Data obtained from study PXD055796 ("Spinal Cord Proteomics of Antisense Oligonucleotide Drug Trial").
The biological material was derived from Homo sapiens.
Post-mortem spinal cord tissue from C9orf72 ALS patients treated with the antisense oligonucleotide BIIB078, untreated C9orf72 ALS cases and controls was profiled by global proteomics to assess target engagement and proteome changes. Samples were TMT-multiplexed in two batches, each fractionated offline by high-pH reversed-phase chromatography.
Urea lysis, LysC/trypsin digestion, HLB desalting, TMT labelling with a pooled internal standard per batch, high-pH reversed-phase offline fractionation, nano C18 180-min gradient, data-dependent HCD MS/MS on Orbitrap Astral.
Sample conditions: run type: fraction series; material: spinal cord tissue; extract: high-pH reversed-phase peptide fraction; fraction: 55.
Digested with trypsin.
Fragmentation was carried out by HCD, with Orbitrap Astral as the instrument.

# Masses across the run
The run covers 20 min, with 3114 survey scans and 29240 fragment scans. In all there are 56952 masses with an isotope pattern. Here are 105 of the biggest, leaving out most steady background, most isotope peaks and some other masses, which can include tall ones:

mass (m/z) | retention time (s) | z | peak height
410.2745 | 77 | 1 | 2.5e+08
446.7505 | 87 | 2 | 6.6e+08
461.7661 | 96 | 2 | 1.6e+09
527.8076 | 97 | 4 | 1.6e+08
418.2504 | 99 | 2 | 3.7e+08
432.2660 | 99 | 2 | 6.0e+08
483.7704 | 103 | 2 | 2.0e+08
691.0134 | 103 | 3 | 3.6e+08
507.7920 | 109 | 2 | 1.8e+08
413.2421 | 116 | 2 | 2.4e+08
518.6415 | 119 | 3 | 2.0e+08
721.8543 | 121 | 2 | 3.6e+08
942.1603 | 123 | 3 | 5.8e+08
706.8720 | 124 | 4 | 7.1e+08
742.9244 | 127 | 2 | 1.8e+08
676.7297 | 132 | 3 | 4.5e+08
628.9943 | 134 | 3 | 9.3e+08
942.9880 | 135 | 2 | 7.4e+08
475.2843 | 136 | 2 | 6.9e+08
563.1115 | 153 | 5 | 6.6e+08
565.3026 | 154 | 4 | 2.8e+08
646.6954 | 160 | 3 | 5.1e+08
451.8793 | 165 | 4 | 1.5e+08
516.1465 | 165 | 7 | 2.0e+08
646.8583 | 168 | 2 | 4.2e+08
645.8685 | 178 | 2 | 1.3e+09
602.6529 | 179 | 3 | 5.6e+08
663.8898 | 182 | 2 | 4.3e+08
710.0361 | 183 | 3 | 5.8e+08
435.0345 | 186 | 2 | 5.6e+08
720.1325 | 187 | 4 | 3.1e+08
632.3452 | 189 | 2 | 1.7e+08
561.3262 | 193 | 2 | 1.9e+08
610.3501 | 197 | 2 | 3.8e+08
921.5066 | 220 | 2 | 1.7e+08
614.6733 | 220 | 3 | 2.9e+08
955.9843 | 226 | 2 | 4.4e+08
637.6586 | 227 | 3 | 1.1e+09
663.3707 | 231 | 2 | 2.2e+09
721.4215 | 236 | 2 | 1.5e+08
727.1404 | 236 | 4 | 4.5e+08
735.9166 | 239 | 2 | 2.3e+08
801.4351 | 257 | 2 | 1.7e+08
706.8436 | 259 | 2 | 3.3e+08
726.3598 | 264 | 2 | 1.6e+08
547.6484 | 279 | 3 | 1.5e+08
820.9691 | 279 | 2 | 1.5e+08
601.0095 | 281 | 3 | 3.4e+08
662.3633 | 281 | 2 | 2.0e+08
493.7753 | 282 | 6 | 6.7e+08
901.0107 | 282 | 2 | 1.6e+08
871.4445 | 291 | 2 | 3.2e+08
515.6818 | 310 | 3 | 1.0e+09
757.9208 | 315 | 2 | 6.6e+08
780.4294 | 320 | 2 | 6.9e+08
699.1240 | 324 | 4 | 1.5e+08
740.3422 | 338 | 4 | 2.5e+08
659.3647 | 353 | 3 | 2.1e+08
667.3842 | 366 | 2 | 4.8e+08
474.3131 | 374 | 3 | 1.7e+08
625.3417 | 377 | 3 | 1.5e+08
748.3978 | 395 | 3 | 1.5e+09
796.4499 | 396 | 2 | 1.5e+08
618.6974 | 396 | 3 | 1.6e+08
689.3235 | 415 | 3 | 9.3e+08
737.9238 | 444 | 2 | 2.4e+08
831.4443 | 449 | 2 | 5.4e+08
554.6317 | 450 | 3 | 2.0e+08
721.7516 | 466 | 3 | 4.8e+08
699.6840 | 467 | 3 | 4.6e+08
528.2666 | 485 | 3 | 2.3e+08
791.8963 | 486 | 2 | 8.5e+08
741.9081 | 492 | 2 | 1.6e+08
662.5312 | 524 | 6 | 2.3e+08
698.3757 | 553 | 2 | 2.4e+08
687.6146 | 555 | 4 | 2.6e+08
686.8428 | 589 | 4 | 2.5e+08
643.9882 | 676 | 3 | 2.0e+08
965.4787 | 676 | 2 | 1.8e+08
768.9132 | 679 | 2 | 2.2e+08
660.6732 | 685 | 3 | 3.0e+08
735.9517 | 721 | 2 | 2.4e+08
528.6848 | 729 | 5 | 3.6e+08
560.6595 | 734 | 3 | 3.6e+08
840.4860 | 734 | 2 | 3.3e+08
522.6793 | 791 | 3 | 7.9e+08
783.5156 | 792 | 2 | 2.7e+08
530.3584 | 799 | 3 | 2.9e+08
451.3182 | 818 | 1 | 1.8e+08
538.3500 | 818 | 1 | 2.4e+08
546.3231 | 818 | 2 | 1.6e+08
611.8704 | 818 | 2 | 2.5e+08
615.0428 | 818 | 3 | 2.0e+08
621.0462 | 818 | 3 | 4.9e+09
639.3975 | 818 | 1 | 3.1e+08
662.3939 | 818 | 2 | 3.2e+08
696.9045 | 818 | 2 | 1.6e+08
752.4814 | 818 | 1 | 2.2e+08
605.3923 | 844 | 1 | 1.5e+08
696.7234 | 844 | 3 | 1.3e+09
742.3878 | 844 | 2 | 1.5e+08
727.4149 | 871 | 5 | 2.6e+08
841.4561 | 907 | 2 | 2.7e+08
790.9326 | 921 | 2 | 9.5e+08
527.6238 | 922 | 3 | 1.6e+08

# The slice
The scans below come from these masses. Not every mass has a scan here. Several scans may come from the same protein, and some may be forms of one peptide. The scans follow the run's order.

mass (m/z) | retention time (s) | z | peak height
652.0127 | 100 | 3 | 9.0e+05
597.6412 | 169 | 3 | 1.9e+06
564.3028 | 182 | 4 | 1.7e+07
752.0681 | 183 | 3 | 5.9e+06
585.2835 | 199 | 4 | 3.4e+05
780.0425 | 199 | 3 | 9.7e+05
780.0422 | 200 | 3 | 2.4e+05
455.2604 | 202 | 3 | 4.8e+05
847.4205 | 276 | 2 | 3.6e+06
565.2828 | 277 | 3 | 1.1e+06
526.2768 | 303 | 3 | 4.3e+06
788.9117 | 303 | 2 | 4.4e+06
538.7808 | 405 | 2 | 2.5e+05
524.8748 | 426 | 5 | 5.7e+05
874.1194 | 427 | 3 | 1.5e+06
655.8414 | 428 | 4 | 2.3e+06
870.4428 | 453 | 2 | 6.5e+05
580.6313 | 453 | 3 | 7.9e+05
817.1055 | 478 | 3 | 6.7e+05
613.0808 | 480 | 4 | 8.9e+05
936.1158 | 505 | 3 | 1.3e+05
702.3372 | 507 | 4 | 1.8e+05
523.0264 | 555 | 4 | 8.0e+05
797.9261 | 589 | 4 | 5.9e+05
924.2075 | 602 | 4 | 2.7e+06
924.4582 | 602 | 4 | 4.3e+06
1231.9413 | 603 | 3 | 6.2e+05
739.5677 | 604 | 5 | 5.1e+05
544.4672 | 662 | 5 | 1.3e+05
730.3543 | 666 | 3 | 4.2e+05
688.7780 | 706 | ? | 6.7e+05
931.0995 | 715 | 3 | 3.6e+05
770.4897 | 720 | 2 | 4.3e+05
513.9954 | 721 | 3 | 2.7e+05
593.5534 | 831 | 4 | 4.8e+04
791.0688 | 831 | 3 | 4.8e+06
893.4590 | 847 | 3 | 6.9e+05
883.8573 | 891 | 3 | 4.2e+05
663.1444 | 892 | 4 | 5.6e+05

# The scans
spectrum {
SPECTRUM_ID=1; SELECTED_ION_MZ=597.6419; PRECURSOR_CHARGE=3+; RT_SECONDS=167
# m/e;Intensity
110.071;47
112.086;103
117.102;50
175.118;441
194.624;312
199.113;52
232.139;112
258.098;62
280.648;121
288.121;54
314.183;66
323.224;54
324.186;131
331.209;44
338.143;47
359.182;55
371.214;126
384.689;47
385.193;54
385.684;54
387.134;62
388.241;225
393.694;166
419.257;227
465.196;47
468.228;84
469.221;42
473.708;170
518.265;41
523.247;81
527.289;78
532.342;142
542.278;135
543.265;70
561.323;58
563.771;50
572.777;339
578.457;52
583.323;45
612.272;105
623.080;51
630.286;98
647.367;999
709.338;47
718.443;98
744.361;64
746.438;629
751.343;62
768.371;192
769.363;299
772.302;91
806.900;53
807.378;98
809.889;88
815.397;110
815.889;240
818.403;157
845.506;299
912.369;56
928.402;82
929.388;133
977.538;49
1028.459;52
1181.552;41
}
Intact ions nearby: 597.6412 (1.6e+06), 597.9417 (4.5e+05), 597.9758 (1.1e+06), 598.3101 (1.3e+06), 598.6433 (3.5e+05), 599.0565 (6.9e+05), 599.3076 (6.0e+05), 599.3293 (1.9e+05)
Best hit: (+304.21)-NIDVVC(+57.02)PEGDGRR
Match confidence: 99%
Other contenders: none
From: Protease 1 (P15636, Achromobacter lyticus), a common contaminant
Assignments: y1 at 175.12, y3 at 388.24, y3++ at 194.62, y5++ at 280.65, y7++ at 393.69, y8++ at 473.71, y9++ at 523.25, y10++ at 572.78, y11++ at 630.29, b1 at 419.26, b2 at 532.34, b3 at 647.37, b4 at 746.44, b5 at 845.51, y3-NH3 at 371.21, y5-H2O at 542.28, y5-NH3 at 543.27, y7-H2O at 768.37, y7-NH3 at 769.36, y7-H2O++ at 384.69, y8-H2O at 928.40, y8-NH3 at 929.39, y8-NH3++ at 465.20, y9-NH3 at 1028.46, y10-H2O++ at 563.77, a4 at 718.44, int C(+57.02)PE at 387.13, int PEGDGR at 612.27, imm R-NH3 at 112.09

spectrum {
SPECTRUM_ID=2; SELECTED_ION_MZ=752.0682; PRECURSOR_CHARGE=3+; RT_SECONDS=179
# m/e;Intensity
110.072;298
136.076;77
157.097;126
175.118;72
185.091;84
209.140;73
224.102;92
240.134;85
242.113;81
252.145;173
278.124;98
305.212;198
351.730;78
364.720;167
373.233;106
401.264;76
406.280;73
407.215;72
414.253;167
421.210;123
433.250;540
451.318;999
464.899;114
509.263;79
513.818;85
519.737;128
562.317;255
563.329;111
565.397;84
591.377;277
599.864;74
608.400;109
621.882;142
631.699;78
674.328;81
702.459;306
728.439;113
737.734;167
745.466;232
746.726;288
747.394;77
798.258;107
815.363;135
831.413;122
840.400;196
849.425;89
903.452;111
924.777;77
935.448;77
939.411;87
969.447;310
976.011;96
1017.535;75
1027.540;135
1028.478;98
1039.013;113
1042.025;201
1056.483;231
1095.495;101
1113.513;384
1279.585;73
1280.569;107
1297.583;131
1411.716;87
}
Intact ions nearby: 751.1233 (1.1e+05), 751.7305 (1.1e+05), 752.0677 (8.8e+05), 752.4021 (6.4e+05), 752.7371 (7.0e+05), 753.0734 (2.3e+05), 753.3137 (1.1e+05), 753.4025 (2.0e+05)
Best hit: (+304.21)-QEYDESGPSIVHR(+0.98)K(+304.21)
Match confidence: 90%
Other contenders: none
From: Actin, cytoplasmic 2 (ACTG1, P63261) (or a close relative)
Assignments: y1 at 451.32, y2 at 608.40, y3 at 745.47, y3++ at 373.23, y8++ at 599.86, b2 at 562.32, b4 at 840.40, b5 at 969.45, b6 at 1056.48, b7 at 1113.51, b9 at 1297.58, y2-NH3 at 591.38, y3-NH3 at 728.44, y3-NH3++ at 364.72, y4-NH3++ at 414.25, y6-H2O++ at 513.82, b7-H2O at 1095.50, b9-H2O at 1279.59, b9-NH3 at 1280.57, a6 at 1028.48, int PS-CO at 157.10, int PS at 185.09, int SGP-H2O at 224.10, int SGP at 242.11, imm H at 110.07, imm Y at 136.08, cleaved tag at 305.21

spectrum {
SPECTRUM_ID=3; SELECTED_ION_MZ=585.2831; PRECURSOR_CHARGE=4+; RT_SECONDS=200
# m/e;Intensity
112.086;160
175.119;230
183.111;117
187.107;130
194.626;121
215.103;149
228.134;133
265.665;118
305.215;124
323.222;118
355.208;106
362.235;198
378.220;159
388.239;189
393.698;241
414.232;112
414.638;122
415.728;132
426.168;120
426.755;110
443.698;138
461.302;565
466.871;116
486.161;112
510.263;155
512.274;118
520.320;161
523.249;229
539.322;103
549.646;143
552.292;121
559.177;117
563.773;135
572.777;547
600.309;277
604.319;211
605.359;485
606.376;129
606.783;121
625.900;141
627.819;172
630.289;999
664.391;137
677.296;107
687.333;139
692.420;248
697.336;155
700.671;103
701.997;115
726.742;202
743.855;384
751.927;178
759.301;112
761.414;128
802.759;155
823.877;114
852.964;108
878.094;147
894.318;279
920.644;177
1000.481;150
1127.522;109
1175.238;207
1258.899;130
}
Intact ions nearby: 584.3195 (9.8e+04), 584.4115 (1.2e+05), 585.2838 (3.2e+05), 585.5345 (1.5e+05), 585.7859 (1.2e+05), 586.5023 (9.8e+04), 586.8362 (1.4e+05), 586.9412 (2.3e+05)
Against scan 1, the neutral mass is about 547.20 Da heavier. Shared peaks include that scan's y1, y3, y3++, y7++, y9++, y10++ and y11++.
Best hit: (+304.21)-GVSGSC(+57.02)NIDVVC(+57.02)PEGDGRR
Match confidence: 99%
Other contenders: none
From: Protease 1 (P15636, Achromobacter lyticus), a common contaminant
Assignments: y1 at 175.12, y3 at 388.24, y3++ at 194.63, y7++ at 393.70, y9++ at 523.25, y10++ at 572.78, y11++ at 630.29, y13++ at 743.86, y14++ at 823.88, b1 at 362.24, b2 at 461.30, b4 at 605.36, y10-NH3 at 1127.52, y10-H2O++ at 563.77, imm R-NH3 at 112.09, cleaved tag at 305.22

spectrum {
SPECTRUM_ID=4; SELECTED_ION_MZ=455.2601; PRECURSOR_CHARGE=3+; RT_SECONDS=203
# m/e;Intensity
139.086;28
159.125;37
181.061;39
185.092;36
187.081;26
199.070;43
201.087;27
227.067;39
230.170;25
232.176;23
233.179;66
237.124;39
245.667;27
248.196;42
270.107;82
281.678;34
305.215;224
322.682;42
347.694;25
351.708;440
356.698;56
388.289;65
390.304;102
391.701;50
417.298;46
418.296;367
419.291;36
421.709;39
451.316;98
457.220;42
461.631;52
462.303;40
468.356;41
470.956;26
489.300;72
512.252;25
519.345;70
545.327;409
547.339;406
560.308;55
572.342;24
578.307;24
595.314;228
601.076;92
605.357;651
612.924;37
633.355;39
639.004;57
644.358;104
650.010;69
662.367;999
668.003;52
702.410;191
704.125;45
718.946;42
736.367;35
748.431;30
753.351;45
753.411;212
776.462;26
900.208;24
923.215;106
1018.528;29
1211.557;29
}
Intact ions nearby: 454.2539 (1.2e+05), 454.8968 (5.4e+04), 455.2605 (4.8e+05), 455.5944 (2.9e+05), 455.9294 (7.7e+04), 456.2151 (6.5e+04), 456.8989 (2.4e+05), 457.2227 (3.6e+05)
Best hit: (+304.21)-LEDPD(-18.01)GK(+304.21)
Match confidence: 85%
Other contenders: something else (15%)
From: Transmembrane emp24 domain-containing protein 7 (TMED7, Q9Y3B3) (or a close relative)
Assignments: y1 at 451.32, y3 at 605.36, y4 at 702.41, y4++ at 351.71, b1 at 418.30, b2 at 547.34, b3 at 662.37, b3-H2O at 644.36, a1 at 390.30, a2 at 519.35, cleaved tag at 305.22

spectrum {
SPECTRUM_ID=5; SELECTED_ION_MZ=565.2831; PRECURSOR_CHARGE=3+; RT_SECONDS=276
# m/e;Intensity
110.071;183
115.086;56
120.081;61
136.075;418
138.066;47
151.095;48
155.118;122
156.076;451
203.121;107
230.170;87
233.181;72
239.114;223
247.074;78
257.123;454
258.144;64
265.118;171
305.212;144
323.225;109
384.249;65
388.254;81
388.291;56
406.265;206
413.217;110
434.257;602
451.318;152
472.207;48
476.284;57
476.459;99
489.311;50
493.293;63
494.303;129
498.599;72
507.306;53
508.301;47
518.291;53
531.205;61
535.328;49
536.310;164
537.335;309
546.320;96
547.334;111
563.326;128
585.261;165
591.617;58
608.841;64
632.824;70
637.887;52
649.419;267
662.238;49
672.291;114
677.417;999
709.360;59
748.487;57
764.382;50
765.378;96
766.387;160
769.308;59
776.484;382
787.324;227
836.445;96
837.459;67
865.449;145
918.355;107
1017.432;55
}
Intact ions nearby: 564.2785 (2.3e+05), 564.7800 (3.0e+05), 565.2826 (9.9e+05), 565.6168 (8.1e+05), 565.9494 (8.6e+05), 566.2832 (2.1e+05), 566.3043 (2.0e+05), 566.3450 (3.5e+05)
Best hit: (+304.21)-TTGIVMDSGDGVTH
Match confidence: 99%
Other contenders: none
From: Actin, cytoplasmic 2 (ACTG1, P63261) (or a close relative)
Assignments: y1 at 156.08, y2 at 257.12, y4 at 413.22, y6 at 585.26, y7 at 672.29, y8 at 787.32, y9 at 918.36, y10 at 1017.43, b1 at 406.27, b2 at 507.31, b4 at 677.42, b5 at 776.48, y1-H2O at 138.07, y2-H2O at 239.11, y8-H2O at 769.31, b3-H2O at 546.32, a4 at 649.42, a5 at 748.49, int MD at 247.07, int GVT at 258.14, imm H at 110.07, cleaved tag at 305.21

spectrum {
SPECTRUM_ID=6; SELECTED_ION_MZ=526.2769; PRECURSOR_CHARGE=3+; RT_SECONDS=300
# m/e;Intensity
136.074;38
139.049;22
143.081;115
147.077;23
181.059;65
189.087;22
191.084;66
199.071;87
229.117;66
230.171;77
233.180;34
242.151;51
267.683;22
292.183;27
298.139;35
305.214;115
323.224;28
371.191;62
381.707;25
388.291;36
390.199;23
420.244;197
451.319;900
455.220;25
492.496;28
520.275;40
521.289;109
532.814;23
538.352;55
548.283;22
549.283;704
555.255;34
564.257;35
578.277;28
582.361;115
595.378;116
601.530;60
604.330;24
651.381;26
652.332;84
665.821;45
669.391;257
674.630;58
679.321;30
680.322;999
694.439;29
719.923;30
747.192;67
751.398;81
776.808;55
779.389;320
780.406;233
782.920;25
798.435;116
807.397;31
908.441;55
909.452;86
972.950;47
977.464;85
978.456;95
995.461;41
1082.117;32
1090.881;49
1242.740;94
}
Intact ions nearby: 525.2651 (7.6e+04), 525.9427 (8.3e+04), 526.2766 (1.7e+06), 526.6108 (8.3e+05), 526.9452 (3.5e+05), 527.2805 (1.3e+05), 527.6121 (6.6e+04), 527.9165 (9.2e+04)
Best hit: (+304.21)-DEMVESMK(+304.21)
Match confidence: 99%
Other contenders: none
From: 14-3-3 protein epsilon (YWHAE, P62258)
Assignments: y1 at 451.32, y2 at 582.36, y3 at 669.39, y4 at 798.44, b1 at 420.24, b2 at 549.28, b3 at 680.32, b4 at 779.39, b5 at 908.44, b6 at 995.46, y3-H2O at 651.38, b6-H2O at 977.46, a2 at 521.29, a3 at 652.33, a4 at 751.40, parent-H2O+++ at 520.28, int VE at 229.12, cleaved tag at 305.21

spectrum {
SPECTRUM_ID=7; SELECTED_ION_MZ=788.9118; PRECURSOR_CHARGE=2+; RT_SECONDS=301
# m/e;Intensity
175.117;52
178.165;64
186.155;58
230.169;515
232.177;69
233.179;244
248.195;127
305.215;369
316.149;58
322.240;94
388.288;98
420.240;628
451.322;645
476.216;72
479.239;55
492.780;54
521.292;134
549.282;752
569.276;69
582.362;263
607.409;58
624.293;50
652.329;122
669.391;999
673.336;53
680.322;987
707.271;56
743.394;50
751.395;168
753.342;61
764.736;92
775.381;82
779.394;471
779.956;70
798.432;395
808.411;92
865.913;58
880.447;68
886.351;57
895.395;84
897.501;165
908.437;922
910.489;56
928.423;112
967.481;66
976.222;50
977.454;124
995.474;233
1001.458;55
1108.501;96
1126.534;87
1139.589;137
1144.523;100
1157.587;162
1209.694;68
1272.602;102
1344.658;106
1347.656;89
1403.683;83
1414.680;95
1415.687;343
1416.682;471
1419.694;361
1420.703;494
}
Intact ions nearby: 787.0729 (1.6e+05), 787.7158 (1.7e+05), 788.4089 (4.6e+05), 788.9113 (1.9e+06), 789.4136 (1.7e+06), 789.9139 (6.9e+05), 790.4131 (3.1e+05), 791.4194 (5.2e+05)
Same neutral mass as scan 6, at another charge and at about the same time. Recurring here: that scan's b3, b4, b5, b6, y1, y2, y3 and y4.
Best hit: (+304.21)-DEMVESMK(+304.21)
Match confidence: 99%
Other contenders: none
From: 14-3-3 protein epsilon (YWHAE, P62258)
Assignments: y1 at 451.32, y2 at 582.36, y3 at 669.39, y4 at 798.43, y5 at 897.50, y7 at 1157.59, b1 at 420.24, b2 at 549.28, b3 at 680.32, b4 at 779.39, b5 at 908.44, b6 at 995.47, y7-H2O at 1139.59, b6-H2O at 977.45, b7-H2O at 1108.50, a2 at 521.29, a3 at 652.33, a4 at 751.40, int VES at 316.15, cleaved tag at 305.22

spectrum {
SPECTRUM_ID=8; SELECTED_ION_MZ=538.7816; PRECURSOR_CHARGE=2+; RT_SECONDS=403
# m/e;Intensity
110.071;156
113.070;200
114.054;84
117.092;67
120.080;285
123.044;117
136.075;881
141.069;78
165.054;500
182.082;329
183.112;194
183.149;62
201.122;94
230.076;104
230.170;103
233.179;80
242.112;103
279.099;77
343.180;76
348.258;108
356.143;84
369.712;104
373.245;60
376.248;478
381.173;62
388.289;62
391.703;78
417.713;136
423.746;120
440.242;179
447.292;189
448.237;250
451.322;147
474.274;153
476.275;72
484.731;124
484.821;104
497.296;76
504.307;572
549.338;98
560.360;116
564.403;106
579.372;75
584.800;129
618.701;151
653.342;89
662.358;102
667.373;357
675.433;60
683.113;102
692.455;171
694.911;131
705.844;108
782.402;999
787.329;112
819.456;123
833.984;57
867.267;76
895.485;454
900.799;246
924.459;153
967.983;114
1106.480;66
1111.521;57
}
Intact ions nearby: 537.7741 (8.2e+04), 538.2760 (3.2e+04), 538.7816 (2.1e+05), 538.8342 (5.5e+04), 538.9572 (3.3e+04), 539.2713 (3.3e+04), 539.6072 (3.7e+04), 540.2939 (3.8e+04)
Best hit: (+304.21)-AAGYDLY
Match confidence: 98%
Other contenders: none
From: Deoxyuridine 5'-triphosphate nucleotidohydrolase, mitochondrial (DUT, P33316)
Assignments: y1 at 182.08, b1 at 376.25, b2 at 447.29, b3 at 504.31, b4 at 667.37, b5 at 782.40, b6 at 895.49, a1 at 348.26, imm Y at 136.08

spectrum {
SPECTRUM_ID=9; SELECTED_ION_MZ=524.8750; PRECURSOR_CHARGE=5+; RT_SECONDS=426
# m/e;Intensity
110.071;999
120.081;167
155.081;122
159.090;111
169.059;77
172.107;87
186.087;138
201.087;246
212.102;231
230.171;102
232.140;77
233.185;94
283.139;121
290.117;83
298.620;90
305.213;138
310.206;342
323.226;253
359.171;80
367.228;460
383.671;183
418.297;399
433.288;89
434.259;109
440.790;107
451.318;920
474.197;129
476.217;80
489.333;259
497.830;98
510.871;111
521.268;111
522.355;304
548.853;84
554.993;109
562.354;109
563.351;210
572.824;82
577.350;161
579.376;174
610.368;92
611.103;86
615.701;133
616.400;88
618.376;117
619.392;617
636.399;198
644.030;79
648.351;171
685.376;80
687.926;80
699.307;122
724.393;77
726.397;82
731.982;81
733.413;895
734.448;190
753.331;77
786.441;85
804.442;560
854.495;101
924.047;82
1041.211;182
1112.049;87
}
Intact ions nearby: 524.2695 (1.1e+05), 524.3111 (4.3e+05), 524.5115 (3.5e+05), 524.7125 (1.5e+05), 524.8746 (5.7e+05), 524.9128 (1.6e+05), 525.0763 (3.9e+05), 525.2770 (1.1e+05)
Best hit: (+304.21)-LAEDAPNFDGPAAEGQPGQK(+304.21)
Match confidence: 90%
Other contenders: none
From: Eukaryotic translation initiation factor 4 gamma 2 (EIF4G2, P78344)
Assignments: y1 at 451.32, y2 at 579.38, y3 at 636.40, y4++ at 367.23, b1 at 418.30, b2 at 489.33, b3 at 618.38, b5 at 804.44, y2-NH3 at 562.35, parent-H2O^5 at 521.27, int APN at 283.14, int PNF at 359.17, int PNFD at 474.20, imm F at 120.08, cleaved tag at 305.21

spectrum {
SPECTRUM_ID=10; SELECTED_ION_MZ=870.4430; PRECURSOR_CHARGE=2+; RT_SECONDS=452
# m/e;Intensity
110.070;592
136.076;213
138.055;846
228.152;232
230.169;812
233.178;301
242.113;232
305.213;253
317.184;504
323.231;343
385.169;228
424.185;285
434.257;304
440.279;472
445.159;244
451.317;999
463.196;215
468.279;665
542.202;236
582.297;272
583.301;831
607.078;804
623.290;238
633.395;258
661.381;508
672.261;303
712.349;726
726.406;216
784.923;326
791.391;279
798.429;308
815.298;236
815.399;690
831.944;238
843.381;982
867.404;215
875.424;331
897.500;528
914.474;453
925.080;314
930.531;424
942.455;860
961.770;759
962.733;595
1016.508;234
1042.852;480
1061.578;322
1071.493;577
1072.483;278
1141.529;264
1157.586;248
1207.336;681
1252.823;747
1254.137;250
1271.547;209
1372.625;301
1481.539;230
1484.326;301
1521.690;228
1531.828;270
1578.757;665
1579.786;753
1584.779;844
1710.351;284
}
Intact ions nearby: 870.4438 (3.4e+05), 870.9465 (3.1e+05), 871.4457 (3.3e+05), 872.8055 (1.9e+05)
Against scan 7, the neutral mass is about 163.06 Da heavier. Recurring here: that scan's y1, y4, y5 and y7. Shifted by that mass: that scan's b1 to 583.30 (b2 here), b2 to 712.35 (b3 here), b3 to 843.38 (b4 here), b4 to 942.46 (b5 here), b5 to 1071.49 (b6 here).
Best hit: (+304.21)-YDEMVESMK(+304.21)
Match confidence: 99%
Other contenders: none
From: 14-3-3 protein epsilon (YWHAE, P62258)
Assignments: y1 at 451.32, y4 at 798.43, y5 at 897.50, y7 at 1157.59, b1 at 468.28, b2 at 583.30, b3 at 712.35, b4 at 843.38, b5 at 942.46, b6 at 1071.49, b8-H2O at 1271.55, a1 at 440.28, imm Y at 136.08, cleaved tag at 305.21

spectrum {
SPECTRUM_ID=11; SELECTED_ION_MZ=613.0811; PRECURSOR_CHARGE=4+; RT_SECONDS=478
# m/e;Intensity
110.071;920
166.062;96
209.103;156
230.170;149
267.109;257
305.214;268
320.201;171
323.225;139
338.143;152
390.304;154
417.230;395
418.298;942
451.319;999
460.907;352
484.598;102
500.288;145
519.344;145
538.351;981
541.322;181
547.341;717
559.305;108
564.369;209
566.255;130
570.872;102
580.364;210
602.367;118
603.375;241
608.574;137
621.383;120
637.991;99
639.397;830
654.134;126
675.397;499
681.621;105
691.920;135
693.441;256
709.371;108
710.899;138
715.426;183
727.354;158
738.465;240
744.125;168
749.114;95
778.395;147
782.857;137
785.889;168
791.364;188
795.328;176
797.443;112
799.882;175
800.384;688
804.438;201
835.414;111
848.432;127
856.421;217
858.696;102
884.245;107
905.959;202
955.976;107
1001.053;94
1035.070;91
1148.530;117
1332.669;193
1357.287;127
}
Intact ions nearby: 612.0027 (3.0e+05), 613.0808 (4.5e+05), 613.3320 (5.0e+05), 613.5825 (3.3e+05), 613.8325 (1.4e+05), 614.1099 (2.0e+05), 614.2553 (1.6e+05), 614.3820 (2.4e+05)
Best hit: (+304.21)-LEQENDDLAHELVTSK(+304.21)
Match confidence: 99%
Other contenders: none
From: Rab GTPase-activating protein 1 (RABGAP1, Q9Y3P9) (or a close relative)
Assignments: y1 at 451.32, y2 at 538.35, y3 at 639.40, y3++ at 320.20, y4 at 738.47, b1 at 418.30, b2 at 547.34, b3 at 675.40, b4 at 804.44, b7 at 1148.53, b9 at 1332.67, b11++ at 799.88, b12++ at 856.42, b13++ at 905.96, y3-H2O at 621.38, b11-NH3++ at 791.36, a1 at 390.30, a2 at 519.34, parent-H2O++++ at 608.57, int AH at 209.10, int HE at 267.11, int AHE at 338.14, imm H at 110.07, cleaved tag at 305.21

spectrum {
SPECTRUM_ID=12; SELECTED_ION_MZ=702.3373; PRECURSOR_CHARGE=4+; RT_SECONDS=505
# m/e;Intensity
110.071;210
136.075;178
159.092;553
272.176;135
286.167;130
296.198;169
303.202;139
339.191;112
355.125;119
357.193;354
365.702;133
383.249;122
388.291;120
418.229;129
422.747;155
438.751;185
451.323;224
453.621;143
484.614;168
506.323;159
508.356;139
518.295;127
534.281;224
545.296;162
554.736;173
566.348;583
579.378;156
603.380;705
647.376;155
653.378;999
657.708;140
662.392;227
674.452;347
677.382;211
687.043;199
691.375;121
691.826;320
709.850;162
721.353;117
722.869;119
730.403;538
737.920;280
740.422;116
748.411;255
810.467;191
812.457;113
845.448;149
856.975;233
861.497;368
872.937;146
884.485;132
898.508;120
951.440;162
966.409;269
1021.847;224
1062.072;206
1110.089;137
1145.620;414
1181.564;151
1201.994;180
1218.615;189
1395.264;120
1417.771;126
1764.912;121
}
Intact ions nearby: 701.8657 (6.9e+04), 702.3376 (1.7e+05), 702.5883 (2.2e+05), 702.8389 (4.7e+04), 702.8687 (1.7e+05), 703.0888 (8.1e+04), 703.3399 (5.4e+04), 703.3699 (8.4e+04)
Best hit: (+304.21)-DNLTLWTSDM(+15.99)QGDGEEQN(+0.98)K(+304.21)
Match confidence: 85%
Other contenders: something else (15%)
From: 14-3-3 protein epsilon (YWHAE, P62258)
Assignments: y1 at 451.32, y2 at 566.35, y8 at 1181.56, b2 at 534.28, b3 at 647.38, b4 at 748.41, b5 at 861.50, y3-NH3 at 677.38, y3-NH3++ at 339.19, b4-H2O at 730.40, b8-NH3 at 1218.62, imm W at 159.09

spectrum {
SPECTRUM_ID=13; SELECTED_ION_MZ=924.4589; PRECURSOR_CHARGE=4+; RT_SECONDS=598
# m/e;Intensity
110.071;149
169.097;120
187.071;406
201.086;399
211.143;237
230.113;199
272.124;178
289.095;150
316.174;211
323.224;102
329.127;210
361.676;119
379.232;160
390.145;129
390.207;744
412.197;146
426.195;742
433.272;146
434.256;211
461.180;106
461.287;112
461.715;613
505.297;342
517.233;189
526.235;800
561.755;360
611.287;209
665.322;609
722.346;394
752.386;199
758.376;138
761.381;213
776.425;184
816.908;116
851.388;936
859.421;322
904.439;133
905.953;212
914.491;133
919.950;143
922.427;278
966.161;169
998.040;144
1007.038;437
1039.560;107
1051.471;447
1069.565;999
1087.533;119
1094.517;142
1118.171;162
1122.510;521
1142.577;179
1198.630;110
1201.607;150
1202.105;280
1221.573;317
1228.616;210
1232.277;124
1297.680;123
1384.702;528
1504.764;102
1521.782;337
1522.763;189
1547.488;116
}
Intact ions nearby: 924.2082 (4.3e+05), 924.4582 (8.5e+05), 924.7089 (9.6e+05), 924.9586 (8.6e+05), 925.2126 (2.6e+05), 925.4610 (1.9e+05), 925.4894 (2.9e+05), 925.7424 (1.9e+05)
Best hit: (+304.21)-EAC(+57.02)GEAEAVATQC(+57.02)PAPLIHSVEPLTGPVDGGTR isolated at M+1
Match confidence: 99%
Other contenders: none
From: Plexin-B1 (PLXNB1, O43157)
Assignments: y4 at 390.21, y8 at 758.38, y9 at 859.42, y11 at 1069.57, y13 at 1297.68, y14 at 1384.70, y15 at 1521.78, y15++ at 761.38, y20++ at 1007.04, y23++ at 1201.61, y32+++ at 1087.53, b1 at 434.26, b2 at 505.30, b3 at 665.32, b4 at 722.35, b5 at 851.39, b6 at 922.43, b7 at 1051.47, b8 at 1122.51, b9 at 1221.57, y15-NH3 at 1504.76, y15-H2O++ at 752.39, y18-NH3++ at 914.49, y20-H2O++ at 998.04, y22-NH3++ at 1142.58, y24-NH3++ at 1228.62, parent-NH3++++ at 919.95, int PA at 169.10, int GE at 187.07, int EA at 201.09, int PL at 211.14, int TQ at 230.11, int AEA at 272.12, int QC(+57.02) at 289.10, int C(+57.02)PA at 329.13, int PAPL at 379.23, int TQC(+57.02) at 390.15, int PVDGG at 426.20, int ATQC(+57.02) at 461.18, int PLIH at 461.29, imm H at 110.07, y23++ iso1 at 1202.11

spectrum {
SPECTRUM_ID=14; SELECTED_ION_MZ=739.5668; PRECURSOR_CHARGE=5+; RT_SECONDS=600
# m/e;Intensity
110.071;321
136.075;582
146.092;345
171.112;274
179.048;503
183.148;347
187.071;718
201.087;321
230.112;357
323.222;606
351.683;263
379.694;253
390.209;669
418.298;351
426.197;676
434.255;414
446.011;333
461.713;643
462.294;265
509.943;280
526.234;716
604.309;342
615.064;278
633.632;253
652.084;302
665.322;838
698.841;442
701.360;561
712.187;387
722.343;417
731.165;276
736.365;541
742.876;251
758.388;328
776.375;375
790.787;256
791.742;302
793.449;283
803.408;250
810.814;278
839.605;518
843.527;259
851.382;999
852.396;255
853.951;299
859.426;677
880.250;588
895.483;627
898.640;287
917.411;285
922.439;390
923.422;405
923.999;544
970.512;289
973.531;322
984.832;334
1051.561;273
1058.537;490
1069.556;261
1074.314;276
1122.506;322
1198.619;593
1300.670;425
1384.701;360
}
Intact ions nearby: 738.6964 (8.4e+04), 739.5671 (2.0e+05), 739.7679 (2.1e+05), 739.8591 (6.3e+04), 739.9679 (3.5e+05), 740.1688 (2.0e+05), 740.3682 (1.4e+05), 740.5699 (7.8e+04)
Best hit: (+304.21)-EAC(+57.02)GEAEAVATQC(+57.02)PAPLIHSVEPLTGPVDGGTR
Match confidence: 90%
Other contenders: none
From: Plexin-B1 (PLXNB1, O43157)
Assignments: y4 at 390.21, y6 at 604.31, y7 at 701.36, y8 at 758.39, y8++ at 379.69, y9 at 859.43, y11 at 1069.56, y12 at 1198.62, y14 at 1384.70, b1 at 434.26, b3 at 665.32, b4 at 722.34, b5 at 851.38, b6 at 922.44, b8 at 1122.51, y11-H2O at 1051.56, int PVDGG at 426.20, imm H at 110.07

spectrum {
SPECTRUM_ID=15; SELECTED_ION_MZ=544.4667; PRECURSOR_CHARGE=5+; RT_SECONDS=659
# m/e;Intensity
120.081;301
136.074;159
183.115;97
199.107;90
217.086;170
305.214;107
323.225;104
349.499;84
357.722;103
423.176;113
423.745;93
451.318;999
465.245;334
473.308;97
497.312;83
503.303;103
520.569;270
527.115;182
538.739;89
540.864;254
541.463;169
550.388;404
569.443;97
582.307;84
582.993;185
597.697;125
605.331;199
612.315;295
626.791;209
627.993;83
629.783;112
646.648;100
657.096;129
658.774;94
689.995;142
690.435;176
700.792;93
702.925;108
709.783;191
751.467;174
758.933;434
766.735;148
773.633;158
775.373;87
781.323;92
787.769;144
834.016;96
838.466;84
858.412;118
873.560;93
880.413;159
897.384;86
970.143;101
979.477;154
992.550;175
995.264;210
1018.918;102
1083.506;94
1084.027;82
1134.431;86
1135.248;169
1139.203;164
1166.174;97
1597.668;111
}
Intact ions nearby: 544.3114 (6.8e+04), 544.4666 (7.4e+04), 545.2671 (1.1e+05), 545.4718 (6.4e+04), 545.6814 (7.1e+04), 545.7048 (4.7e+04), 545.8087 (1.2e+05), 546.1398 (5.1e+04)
Best hit: (+304.21)-C(+57.02)FYTTDTEC(+57.02)DLTDEIVK(+304.21)
Match confidence: 90%
Other contenders: none
From: Tissue factor (F3, P13726)
Assignments: y1 at 451.32, y2 at 550.39, b1 at 465.25, b2 at 612.32, b3 at 775.37, b10 at 1597.67, b4-H2O at 858.41, parent-H2O^5 at 540.86, imm F at 120.08, imm Y at 136.07, cleaved tag at 305.21

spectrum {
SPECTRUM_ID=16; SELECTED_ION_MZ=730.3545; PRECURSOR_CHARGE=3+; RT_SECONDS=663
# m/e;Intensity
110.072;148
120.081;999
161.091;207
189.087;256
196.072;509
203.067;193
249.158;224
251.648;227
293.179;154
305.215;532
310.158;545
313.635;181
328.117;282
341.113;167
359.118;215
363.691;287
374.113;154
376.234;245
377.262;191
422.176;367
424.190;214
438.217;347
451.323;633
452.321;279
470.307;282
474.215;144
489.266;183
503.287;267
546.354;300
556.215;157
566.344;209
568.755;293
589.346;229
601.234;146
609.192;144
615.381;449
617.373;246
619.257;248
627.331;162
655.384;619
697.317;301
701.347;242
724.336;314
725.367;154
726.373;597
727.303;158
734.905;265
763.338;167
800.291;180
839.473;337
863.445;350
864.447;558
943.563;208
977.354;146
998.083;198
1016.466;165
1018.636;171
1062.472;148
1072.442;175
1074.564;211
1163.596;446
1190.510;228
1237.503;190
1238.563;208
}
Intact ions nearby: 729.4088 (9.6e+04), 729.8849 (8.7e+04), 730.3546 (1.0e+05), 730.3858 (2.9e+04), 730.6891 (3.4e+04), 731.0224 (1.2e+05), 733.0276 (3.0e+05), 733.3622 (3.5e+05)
Best hit: NSGSC(+57.02)LGGDEIFLLC(+57.02)DK(+304.21)
Match confidence: 80%
Other contenders: something else (20%)
From: Transcription factor p65 (RELA, Q04206), if the peptide is right
Assignments: y1 at 451.32, y2 at 566.34, y3 at 726.37, y3++ at 363.69, y4 at 839.47, b6 at 619.26, b10 at 977.35, b12 at 1237.50, b6-H2O at 601.23, b11-H2O at 1072.44, int GGDE at 359.12, int EIFL at 503.29, imm F at 120.08, cleaved tag at 305.22

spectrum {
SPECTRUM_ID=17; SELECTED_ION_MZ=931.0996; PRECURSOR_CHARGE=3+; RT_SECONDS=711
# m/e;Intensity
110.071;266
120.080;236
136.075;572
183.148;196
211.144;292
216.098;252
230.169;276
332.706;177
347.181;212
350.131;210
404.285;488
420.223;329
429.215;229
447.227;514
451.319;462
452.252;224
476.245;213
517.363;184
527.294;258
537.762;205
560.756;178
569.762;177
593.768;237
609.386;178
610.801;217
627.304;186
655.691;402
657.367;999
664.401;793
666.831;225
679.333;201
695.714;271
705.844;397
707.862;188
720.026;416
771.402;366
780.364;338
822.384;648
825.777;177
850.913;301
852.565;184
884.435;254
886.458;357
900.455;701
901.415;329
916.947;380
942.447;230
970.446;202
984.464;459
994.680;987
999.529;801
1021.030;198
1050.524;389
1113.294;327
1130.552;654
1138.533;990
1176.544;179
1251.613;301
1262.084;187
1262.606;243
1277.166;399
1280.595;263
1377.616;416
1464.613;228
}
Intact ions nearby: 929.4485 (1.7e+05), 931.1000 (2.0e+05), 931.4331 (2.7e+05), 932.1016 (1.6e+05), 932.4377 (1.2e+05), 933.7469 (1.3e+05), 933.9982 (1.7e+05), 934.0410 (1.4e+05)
Best hit: (+304.21)-VLM(+15.99)EDDDLYSC(+57.02)MVENPISQGR
Match confidence: 99%
Other contenders: none
From: Hepatic and glial cell adhesion molecule (HEPACAM, Q14CZ8)
Assignments: y4 at 447.23, y6 at 657.37, y7 at 771.40, y8 at 900.46, y9 at 999.53, y10 at 1130.55, y12 at 1377.62, b1 at 404.29, b2 at 517.36, b3 at 664.40, b7 at 1138.53, b8 at 1251.61, y4-H2O at 429.22, imm Y at 136.08

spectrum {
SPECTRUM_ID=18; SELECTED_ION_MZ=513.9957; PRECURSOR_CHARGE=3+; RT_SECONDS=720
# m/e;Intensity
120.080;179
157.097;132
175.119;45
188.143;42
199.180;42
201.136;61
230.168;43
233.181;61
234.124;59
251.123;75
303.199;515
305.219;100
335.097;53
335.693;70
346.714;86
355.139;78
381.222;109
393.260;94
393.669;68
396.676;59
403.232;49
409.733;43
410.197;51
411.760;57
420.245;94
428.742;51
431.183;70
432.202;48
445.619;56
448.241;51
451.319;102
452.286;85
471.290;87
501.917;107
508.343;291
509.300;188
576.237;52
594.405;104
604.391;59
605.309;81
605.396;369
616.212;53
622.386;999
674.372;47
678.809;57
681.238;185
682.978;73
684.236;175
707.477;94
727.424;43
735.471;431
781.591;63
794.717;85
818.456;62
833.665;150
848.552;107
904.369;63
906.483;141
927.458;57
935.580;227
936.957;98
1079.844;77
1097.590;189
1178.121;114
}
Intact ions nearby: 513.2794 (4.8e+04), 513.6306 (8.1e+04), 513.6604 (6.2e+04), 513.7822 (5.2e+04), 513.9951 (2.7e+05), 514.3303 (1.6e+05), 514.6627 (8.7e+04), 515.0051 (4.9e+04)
Best hit: (+304.21)-FGLLLSPGK(+304.21)
Match confidence: 99%
Other contenders: none
From: Rab GTPase-activating protein 1 (RABGAP1, Q9Y3P9)
Assignments: y1 at 451.32, y2 at 508.34, y3 at 605.40, y3++ at 303.20, y4++ at 346.71, b1 at 452.29, b2 at 509.30, b3 at 622.39, b4 at 735.47, b5 at 848.55, b6 at 935.58, a4 at 707.48, imm F at 120.08

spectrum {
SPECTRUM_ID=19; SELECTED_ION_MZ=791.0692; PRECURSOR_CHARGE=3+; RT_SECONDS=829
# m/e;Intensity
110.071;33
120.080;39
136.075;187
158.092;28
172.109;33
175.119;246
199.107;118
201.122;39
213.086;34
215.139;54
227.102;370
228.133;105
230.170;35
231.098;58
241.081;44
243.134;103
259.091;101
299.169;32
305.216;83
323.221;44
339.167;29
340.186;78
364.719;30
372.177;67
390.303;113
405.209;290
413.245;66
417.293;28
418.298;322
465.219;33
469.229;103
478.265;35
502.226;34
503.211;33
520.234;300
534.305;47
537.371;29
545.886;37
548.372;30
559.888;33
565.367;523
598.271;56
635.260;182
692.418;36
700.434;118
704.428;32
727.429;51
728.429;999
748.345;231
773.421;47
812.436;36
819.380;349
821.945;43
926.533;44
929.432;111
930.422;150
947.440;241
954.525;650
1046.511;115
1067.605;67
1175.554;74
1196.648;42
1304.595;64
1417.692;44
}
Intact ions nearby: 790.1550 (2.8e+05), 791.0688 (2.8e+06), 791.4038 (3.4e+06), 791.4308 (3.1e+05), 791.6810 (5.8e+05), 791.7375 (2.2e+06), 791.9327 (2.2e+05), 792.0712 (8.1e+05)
Best hit: (+304.21)-IFYPEIEEVQALDDTER
Match confidence: 99%
Other contenders: none
From: Deoxyuridine 5'-triphosphate nucleotidohydrolase, mitochondrial (DUT, P33316)
Assignments: y1 at 175.12, y3 at 405.21, y4 at 520.23, y5 at 635.26, y6 at 748.35, y7 at 819.38, y8 at 947.44, y9 at 1046.51, y10 at 1175.55, y11 at 1304.60, b1 at 418.30, b2 at 565.37, b3 at 728.43, b5 at 954.53, b6 at 1067.61, b7 at 1196.65, y1-NH3 at 158.09, y4-H2O at 502.23, y4-NH3 at 503.21, y8-H2O at 929.43, y8-NH3 at 930.42, y8-H2O++ at 465.22, a1 at 390.30, a2 at 537.37, a3 at 700.43, a5 at 926.53, int PE-CO at 199.11, int TE-H2O at 213.09, int EI-CO at 215.14, int PE at 227.10, int VQ at 228.13, int TE at 231.10, int EE-H2O at 241.08, int EI at 243.13, int EE at 259.09, int VQA at 299.17, int PEI at 340.19, int EIE at 372.18, int PEIE at 469.23, int PEIEE at 598.27, imm F at 120.08, imm Y at 136.08, cleaved tag at 305.22

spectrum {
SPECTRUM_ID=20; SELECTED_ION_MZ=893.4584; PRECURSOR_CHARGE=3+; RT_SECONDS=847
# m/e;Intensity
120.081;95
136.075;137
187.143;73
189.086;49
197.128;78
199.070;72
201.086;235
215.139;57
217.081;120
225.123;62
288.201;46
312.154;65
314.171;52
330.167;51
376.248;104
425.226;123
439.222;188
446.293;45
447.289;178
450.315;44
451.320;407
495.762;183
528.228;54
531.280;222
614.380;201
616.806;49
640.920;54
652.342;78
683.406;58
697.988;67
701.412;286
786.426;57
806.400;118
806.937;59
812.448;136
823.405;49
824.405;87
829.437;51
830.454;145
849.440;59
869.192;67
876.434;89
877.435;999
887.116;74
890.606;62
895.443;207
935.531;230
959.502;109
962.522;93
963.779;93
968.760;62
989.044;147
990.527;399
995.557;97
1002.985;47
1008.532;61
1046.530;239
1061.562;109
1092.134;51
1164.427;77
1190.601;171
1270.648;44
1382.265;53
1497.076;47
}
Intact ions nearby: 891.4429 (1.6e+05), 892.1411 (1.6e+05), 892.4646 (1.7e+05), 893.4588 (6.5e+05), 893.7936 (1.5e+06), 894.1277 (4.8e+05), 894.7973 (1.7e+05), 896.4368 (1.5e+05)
Best hit: unknown

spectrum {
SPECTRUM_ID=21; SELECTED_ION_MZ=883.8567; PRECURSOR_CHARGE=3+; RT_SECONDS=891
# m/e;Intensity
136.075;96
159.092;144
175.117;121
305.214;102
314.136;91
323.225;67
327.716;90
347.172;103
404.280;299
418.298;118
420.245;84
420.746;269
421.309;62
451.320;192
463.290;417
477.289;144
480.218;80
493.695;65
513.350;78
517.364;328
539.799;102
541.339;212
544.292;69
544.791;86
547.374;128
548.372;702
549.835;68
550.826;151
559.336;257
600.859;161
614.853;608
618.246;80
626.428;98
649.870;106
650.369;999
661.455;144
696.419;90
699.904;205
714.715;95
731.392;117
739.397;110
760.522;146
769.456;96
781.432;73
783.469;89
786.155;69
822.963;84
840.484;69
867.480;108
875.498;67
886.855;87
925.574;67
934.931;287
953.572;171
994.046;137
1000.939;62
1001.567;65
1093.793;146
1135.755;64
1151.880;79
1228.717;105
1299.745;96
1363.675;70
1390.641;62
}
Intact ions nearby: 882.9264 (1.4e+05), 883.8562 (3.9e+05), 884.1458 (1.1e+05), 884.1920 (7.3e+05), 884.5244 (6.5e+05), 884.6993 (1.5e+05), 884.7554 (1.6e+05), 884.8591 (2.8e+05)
Best hit: (+304.21)-VHLEGIFQAVYTAGVVLPK(+304.21)
Match confidence: 99%
Other contenders: none
From: Glycylpeptide N-tetradecanoyltransferase 1 (NMT1, P30419)
Assignments: y1 at 451.32, y2 at 548.37, y3 at 661.46, y4 at 760.52, b1 at 404.28, b2 at 541.34, b3++ at 327.72, b4 at 783.47, b5 at 840.48, b5++ at 420.75, b6 at 953.57, b6++ at 477.29, b7++ at 550.83, b8++ at 614.85, b9 at 1299.75, b9++ at 650.37, b10++ at 699.90, b11++ at 781.43, b13++ at 867.48, b12-H2O++ at 822.96, a2 at 513.35, a3 at 626.43, a6 at 925.57, int FQA at 347.17, imm Y at 136.08, cleaved tag at 305.21

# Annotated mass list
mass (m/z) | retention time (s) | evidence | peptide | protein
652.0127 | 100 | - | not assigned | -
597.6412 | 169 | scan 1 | (+304.21)-NIDVVC(+57.02)PEGDGRR | Protease 1 (P15636) of Achromobacter lyticus, a contaminant
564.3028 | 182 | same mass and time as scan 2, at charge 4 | (+304.21)-QEYDESGPSIVHR(+0.98)K(+304.21) | ACTG1 (or a close relative)
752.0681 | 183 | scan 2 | (+304.21)-QEYDESGPSIVHR(+0.98)K(+304.21) | ACTG1 (or a close relative)
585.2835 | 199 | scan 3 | (+304.21)-GVSGSC(+57.02)NIDVVC(+57.02)PEGDGRR | Protease 1 (P15636) of Achromobacter lyticus, a contaminant
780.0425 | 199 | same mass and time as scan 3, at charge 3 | (+304.21)-GVSGSC(+57.02)NIDVVC(+57.02)PEGDGRR | Protease 1 (P15636) of Achromobacter lyticus, a contaminant
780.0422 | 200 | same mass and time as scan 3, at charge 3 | (+304.21)-GVSGSC(+57.02)NIDVVC(+57.02)PEGDGRR | Protease 1 (P15636) of Achromobacter lyticus, a contaminant
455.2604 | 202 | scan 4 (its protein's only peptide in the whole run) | (+304.21)-LEDPD(-18.01)GK(+304.21) | TMED7 (or a close relative) (rests on one peptide)
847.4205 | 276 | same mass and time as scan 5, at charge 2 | (+304.21)-TTGIVMDSGDGVTH | ACTG1 (or a close relative)
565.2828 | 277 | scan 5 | (+304.21)-TTGIVMDSGDGVTH | ACTG1 (or a close relative)
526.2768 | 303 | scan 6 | (+304.21)-DEMVESMK(+304.21) | YWHAE
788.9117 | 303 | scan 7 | (+304.21)-DEMVESMK(+304.21) | YWHAE
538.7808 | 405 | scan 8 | (+304.21)-AAGYDLY | DUT
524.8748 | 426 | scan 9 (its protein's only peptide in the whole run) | (+304.21)-LAEDAPNFDGPAAEGQPGQK(+304.21) | EIF4G2 (rests on one peptide)
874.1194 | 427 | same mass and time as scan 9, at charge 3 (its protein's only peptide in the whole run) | (+304.21)-LAEDAPNFDGPAAEGQPGQK(+304.21) | EIF4G2 (rests on one peptide)
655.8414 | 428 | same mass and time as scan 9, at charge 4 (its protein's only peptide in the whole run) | (+304.21)-LAEDAPNFDGPAAEGQPGQK(+304.21) | EIF4G2 (rests on one peptide)
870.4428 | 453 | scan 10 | (+304.21)-YDEMVESMK(+304.21) | YWHAE
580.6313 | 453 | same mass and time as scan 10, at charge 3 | (+304.21)-YDEMVESMK(+304.21) | YWHAE
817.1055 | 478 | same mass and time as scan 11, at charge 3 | (+304.21)-LEQENDDLAHELVTSK(+304.21) | RABGAP1 (or a close relative)
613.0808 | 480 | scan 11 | (+304.21)-LEQENDDLAHELVTSK(+304.21) | RABGAP1 (or a close relative)
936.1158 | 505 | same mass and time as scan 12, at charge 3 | (+304.21)-DNLTLWTSDM(+15.99)QGDGEEQN(+0.98)K(+304.21) | YWHAE
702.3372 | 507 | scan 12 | (+304.21)-DNLTLWTSDM(+15.99)QGDGEEQN(+0.98)K(+304.21) | YWHAE
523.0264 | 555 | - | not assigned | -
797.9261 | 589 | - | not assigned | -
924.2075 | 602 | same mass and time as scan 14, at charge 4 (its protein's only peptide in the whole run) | (+304.21)-EAC(+57.02)GEAEAVATQC(+57.02)PAPLIHSVEPLTGPVDGGTR | PLXNB1 (rests on one peptide)
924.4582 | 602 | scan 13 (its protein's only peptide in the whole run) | (+304.21)-EAC(+57.02)GEAEAVATQC(+57.02)PAPLIHSVEPLTGPVDGGTR isolated at M+1 | PLXNB1 (rests on one peptide)
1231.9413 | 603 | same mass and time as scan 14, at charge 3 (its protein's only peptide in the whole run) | (+304.21)-EAC(+57.02)GEAEAVATQC(+57.02)PAPLIHSVEPLTGPVDGGTR | PLXNB1 (rests on one peptide)
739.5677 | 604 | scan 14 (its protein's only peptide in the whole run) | (+304.21)-EAC(+57.02)GEAEAVATQC(+57.02)PAPLIHSVEPLTGPVDGGTR | PLXNB1 (rests on one peptide)
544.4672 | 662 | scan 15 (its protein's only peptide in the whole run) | (+304.21)-C(+57.02)FYTTDTEC(+57.02)DLTDEIVK(+304.21) | F3 (rests on one peptide)
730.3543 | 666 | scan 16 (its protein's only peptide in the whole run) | NSGSC(+57.02)LGGDEIFLLC(+57.02)DK(+304.21) (uncertain) | RELA, if the peptide is right (rests on one peptide)
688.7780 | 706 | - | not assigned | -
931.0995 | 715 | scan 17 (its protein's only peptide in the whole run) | (+304.21)-VLM(+15.99)EDDDLYSC(+57.02)MVENPISQGR | HEPACAM (rests on one peptide)
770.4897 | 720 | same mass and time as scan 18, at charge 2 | (+304.21)-FGLLLSPGK(+304.21) | RABGAP1
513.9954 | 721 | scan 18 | (+304.21)-FGLLLSPGK(+304.21) | RABGAP1
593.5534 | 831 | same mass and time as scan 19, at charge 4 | (+304.21)-IFYPEIEEVQALDDTER | DUT
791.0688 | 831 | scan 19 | (+304.21)-IFYPEIEEVQALDDTER | DUT
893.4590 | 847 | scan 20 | not assigned | -
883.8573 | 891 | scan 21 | (+304.21)-VHLEGIFQAVYTAGVVLPK(+304.21) | NMT1
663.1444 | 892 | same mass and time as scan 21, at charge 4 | (+304.21)-VHLEGIFQAVYTAGVVLPK(+304.21) | NMT1

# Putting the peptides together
- Scans 1 and 3: 2 peptides of Protease 1 (P15636, Achromobacter lyticus), a common contaminant. These scans cover residues 206-224 of its 653 residues.
- Scans 2 and 5: 2 peptides of Actin, cytoplasmic 2 (ACTG1, P63261). These scans cover residues 148-161 and 360-373 of its 375 residues. Each could also come from a close relative.
- Scans 6, 7, 10 and 12: 3 peptides of 14-3-3 protein epsilon (YWHAE, P62258). These scans cover residues 20-28 and 226-244 of its 255 residues.
- Scans 8 and 19: 2 peptides of Deoxyuridine 5'-triphosphate nucleotidohydrolase, mitochondrial (DUT, P33316). These scans cover residues 133-139 and 225-241 of its 252 residues.
- Scans 11 and 18: 2 peptides of Rab GTPase-activating protein 1 (RABGAP1, Q9Y3P9). These scans cover residues 347-355 and 852-867 of its 1069 residues. 1 of the peptides could also come from a close relative.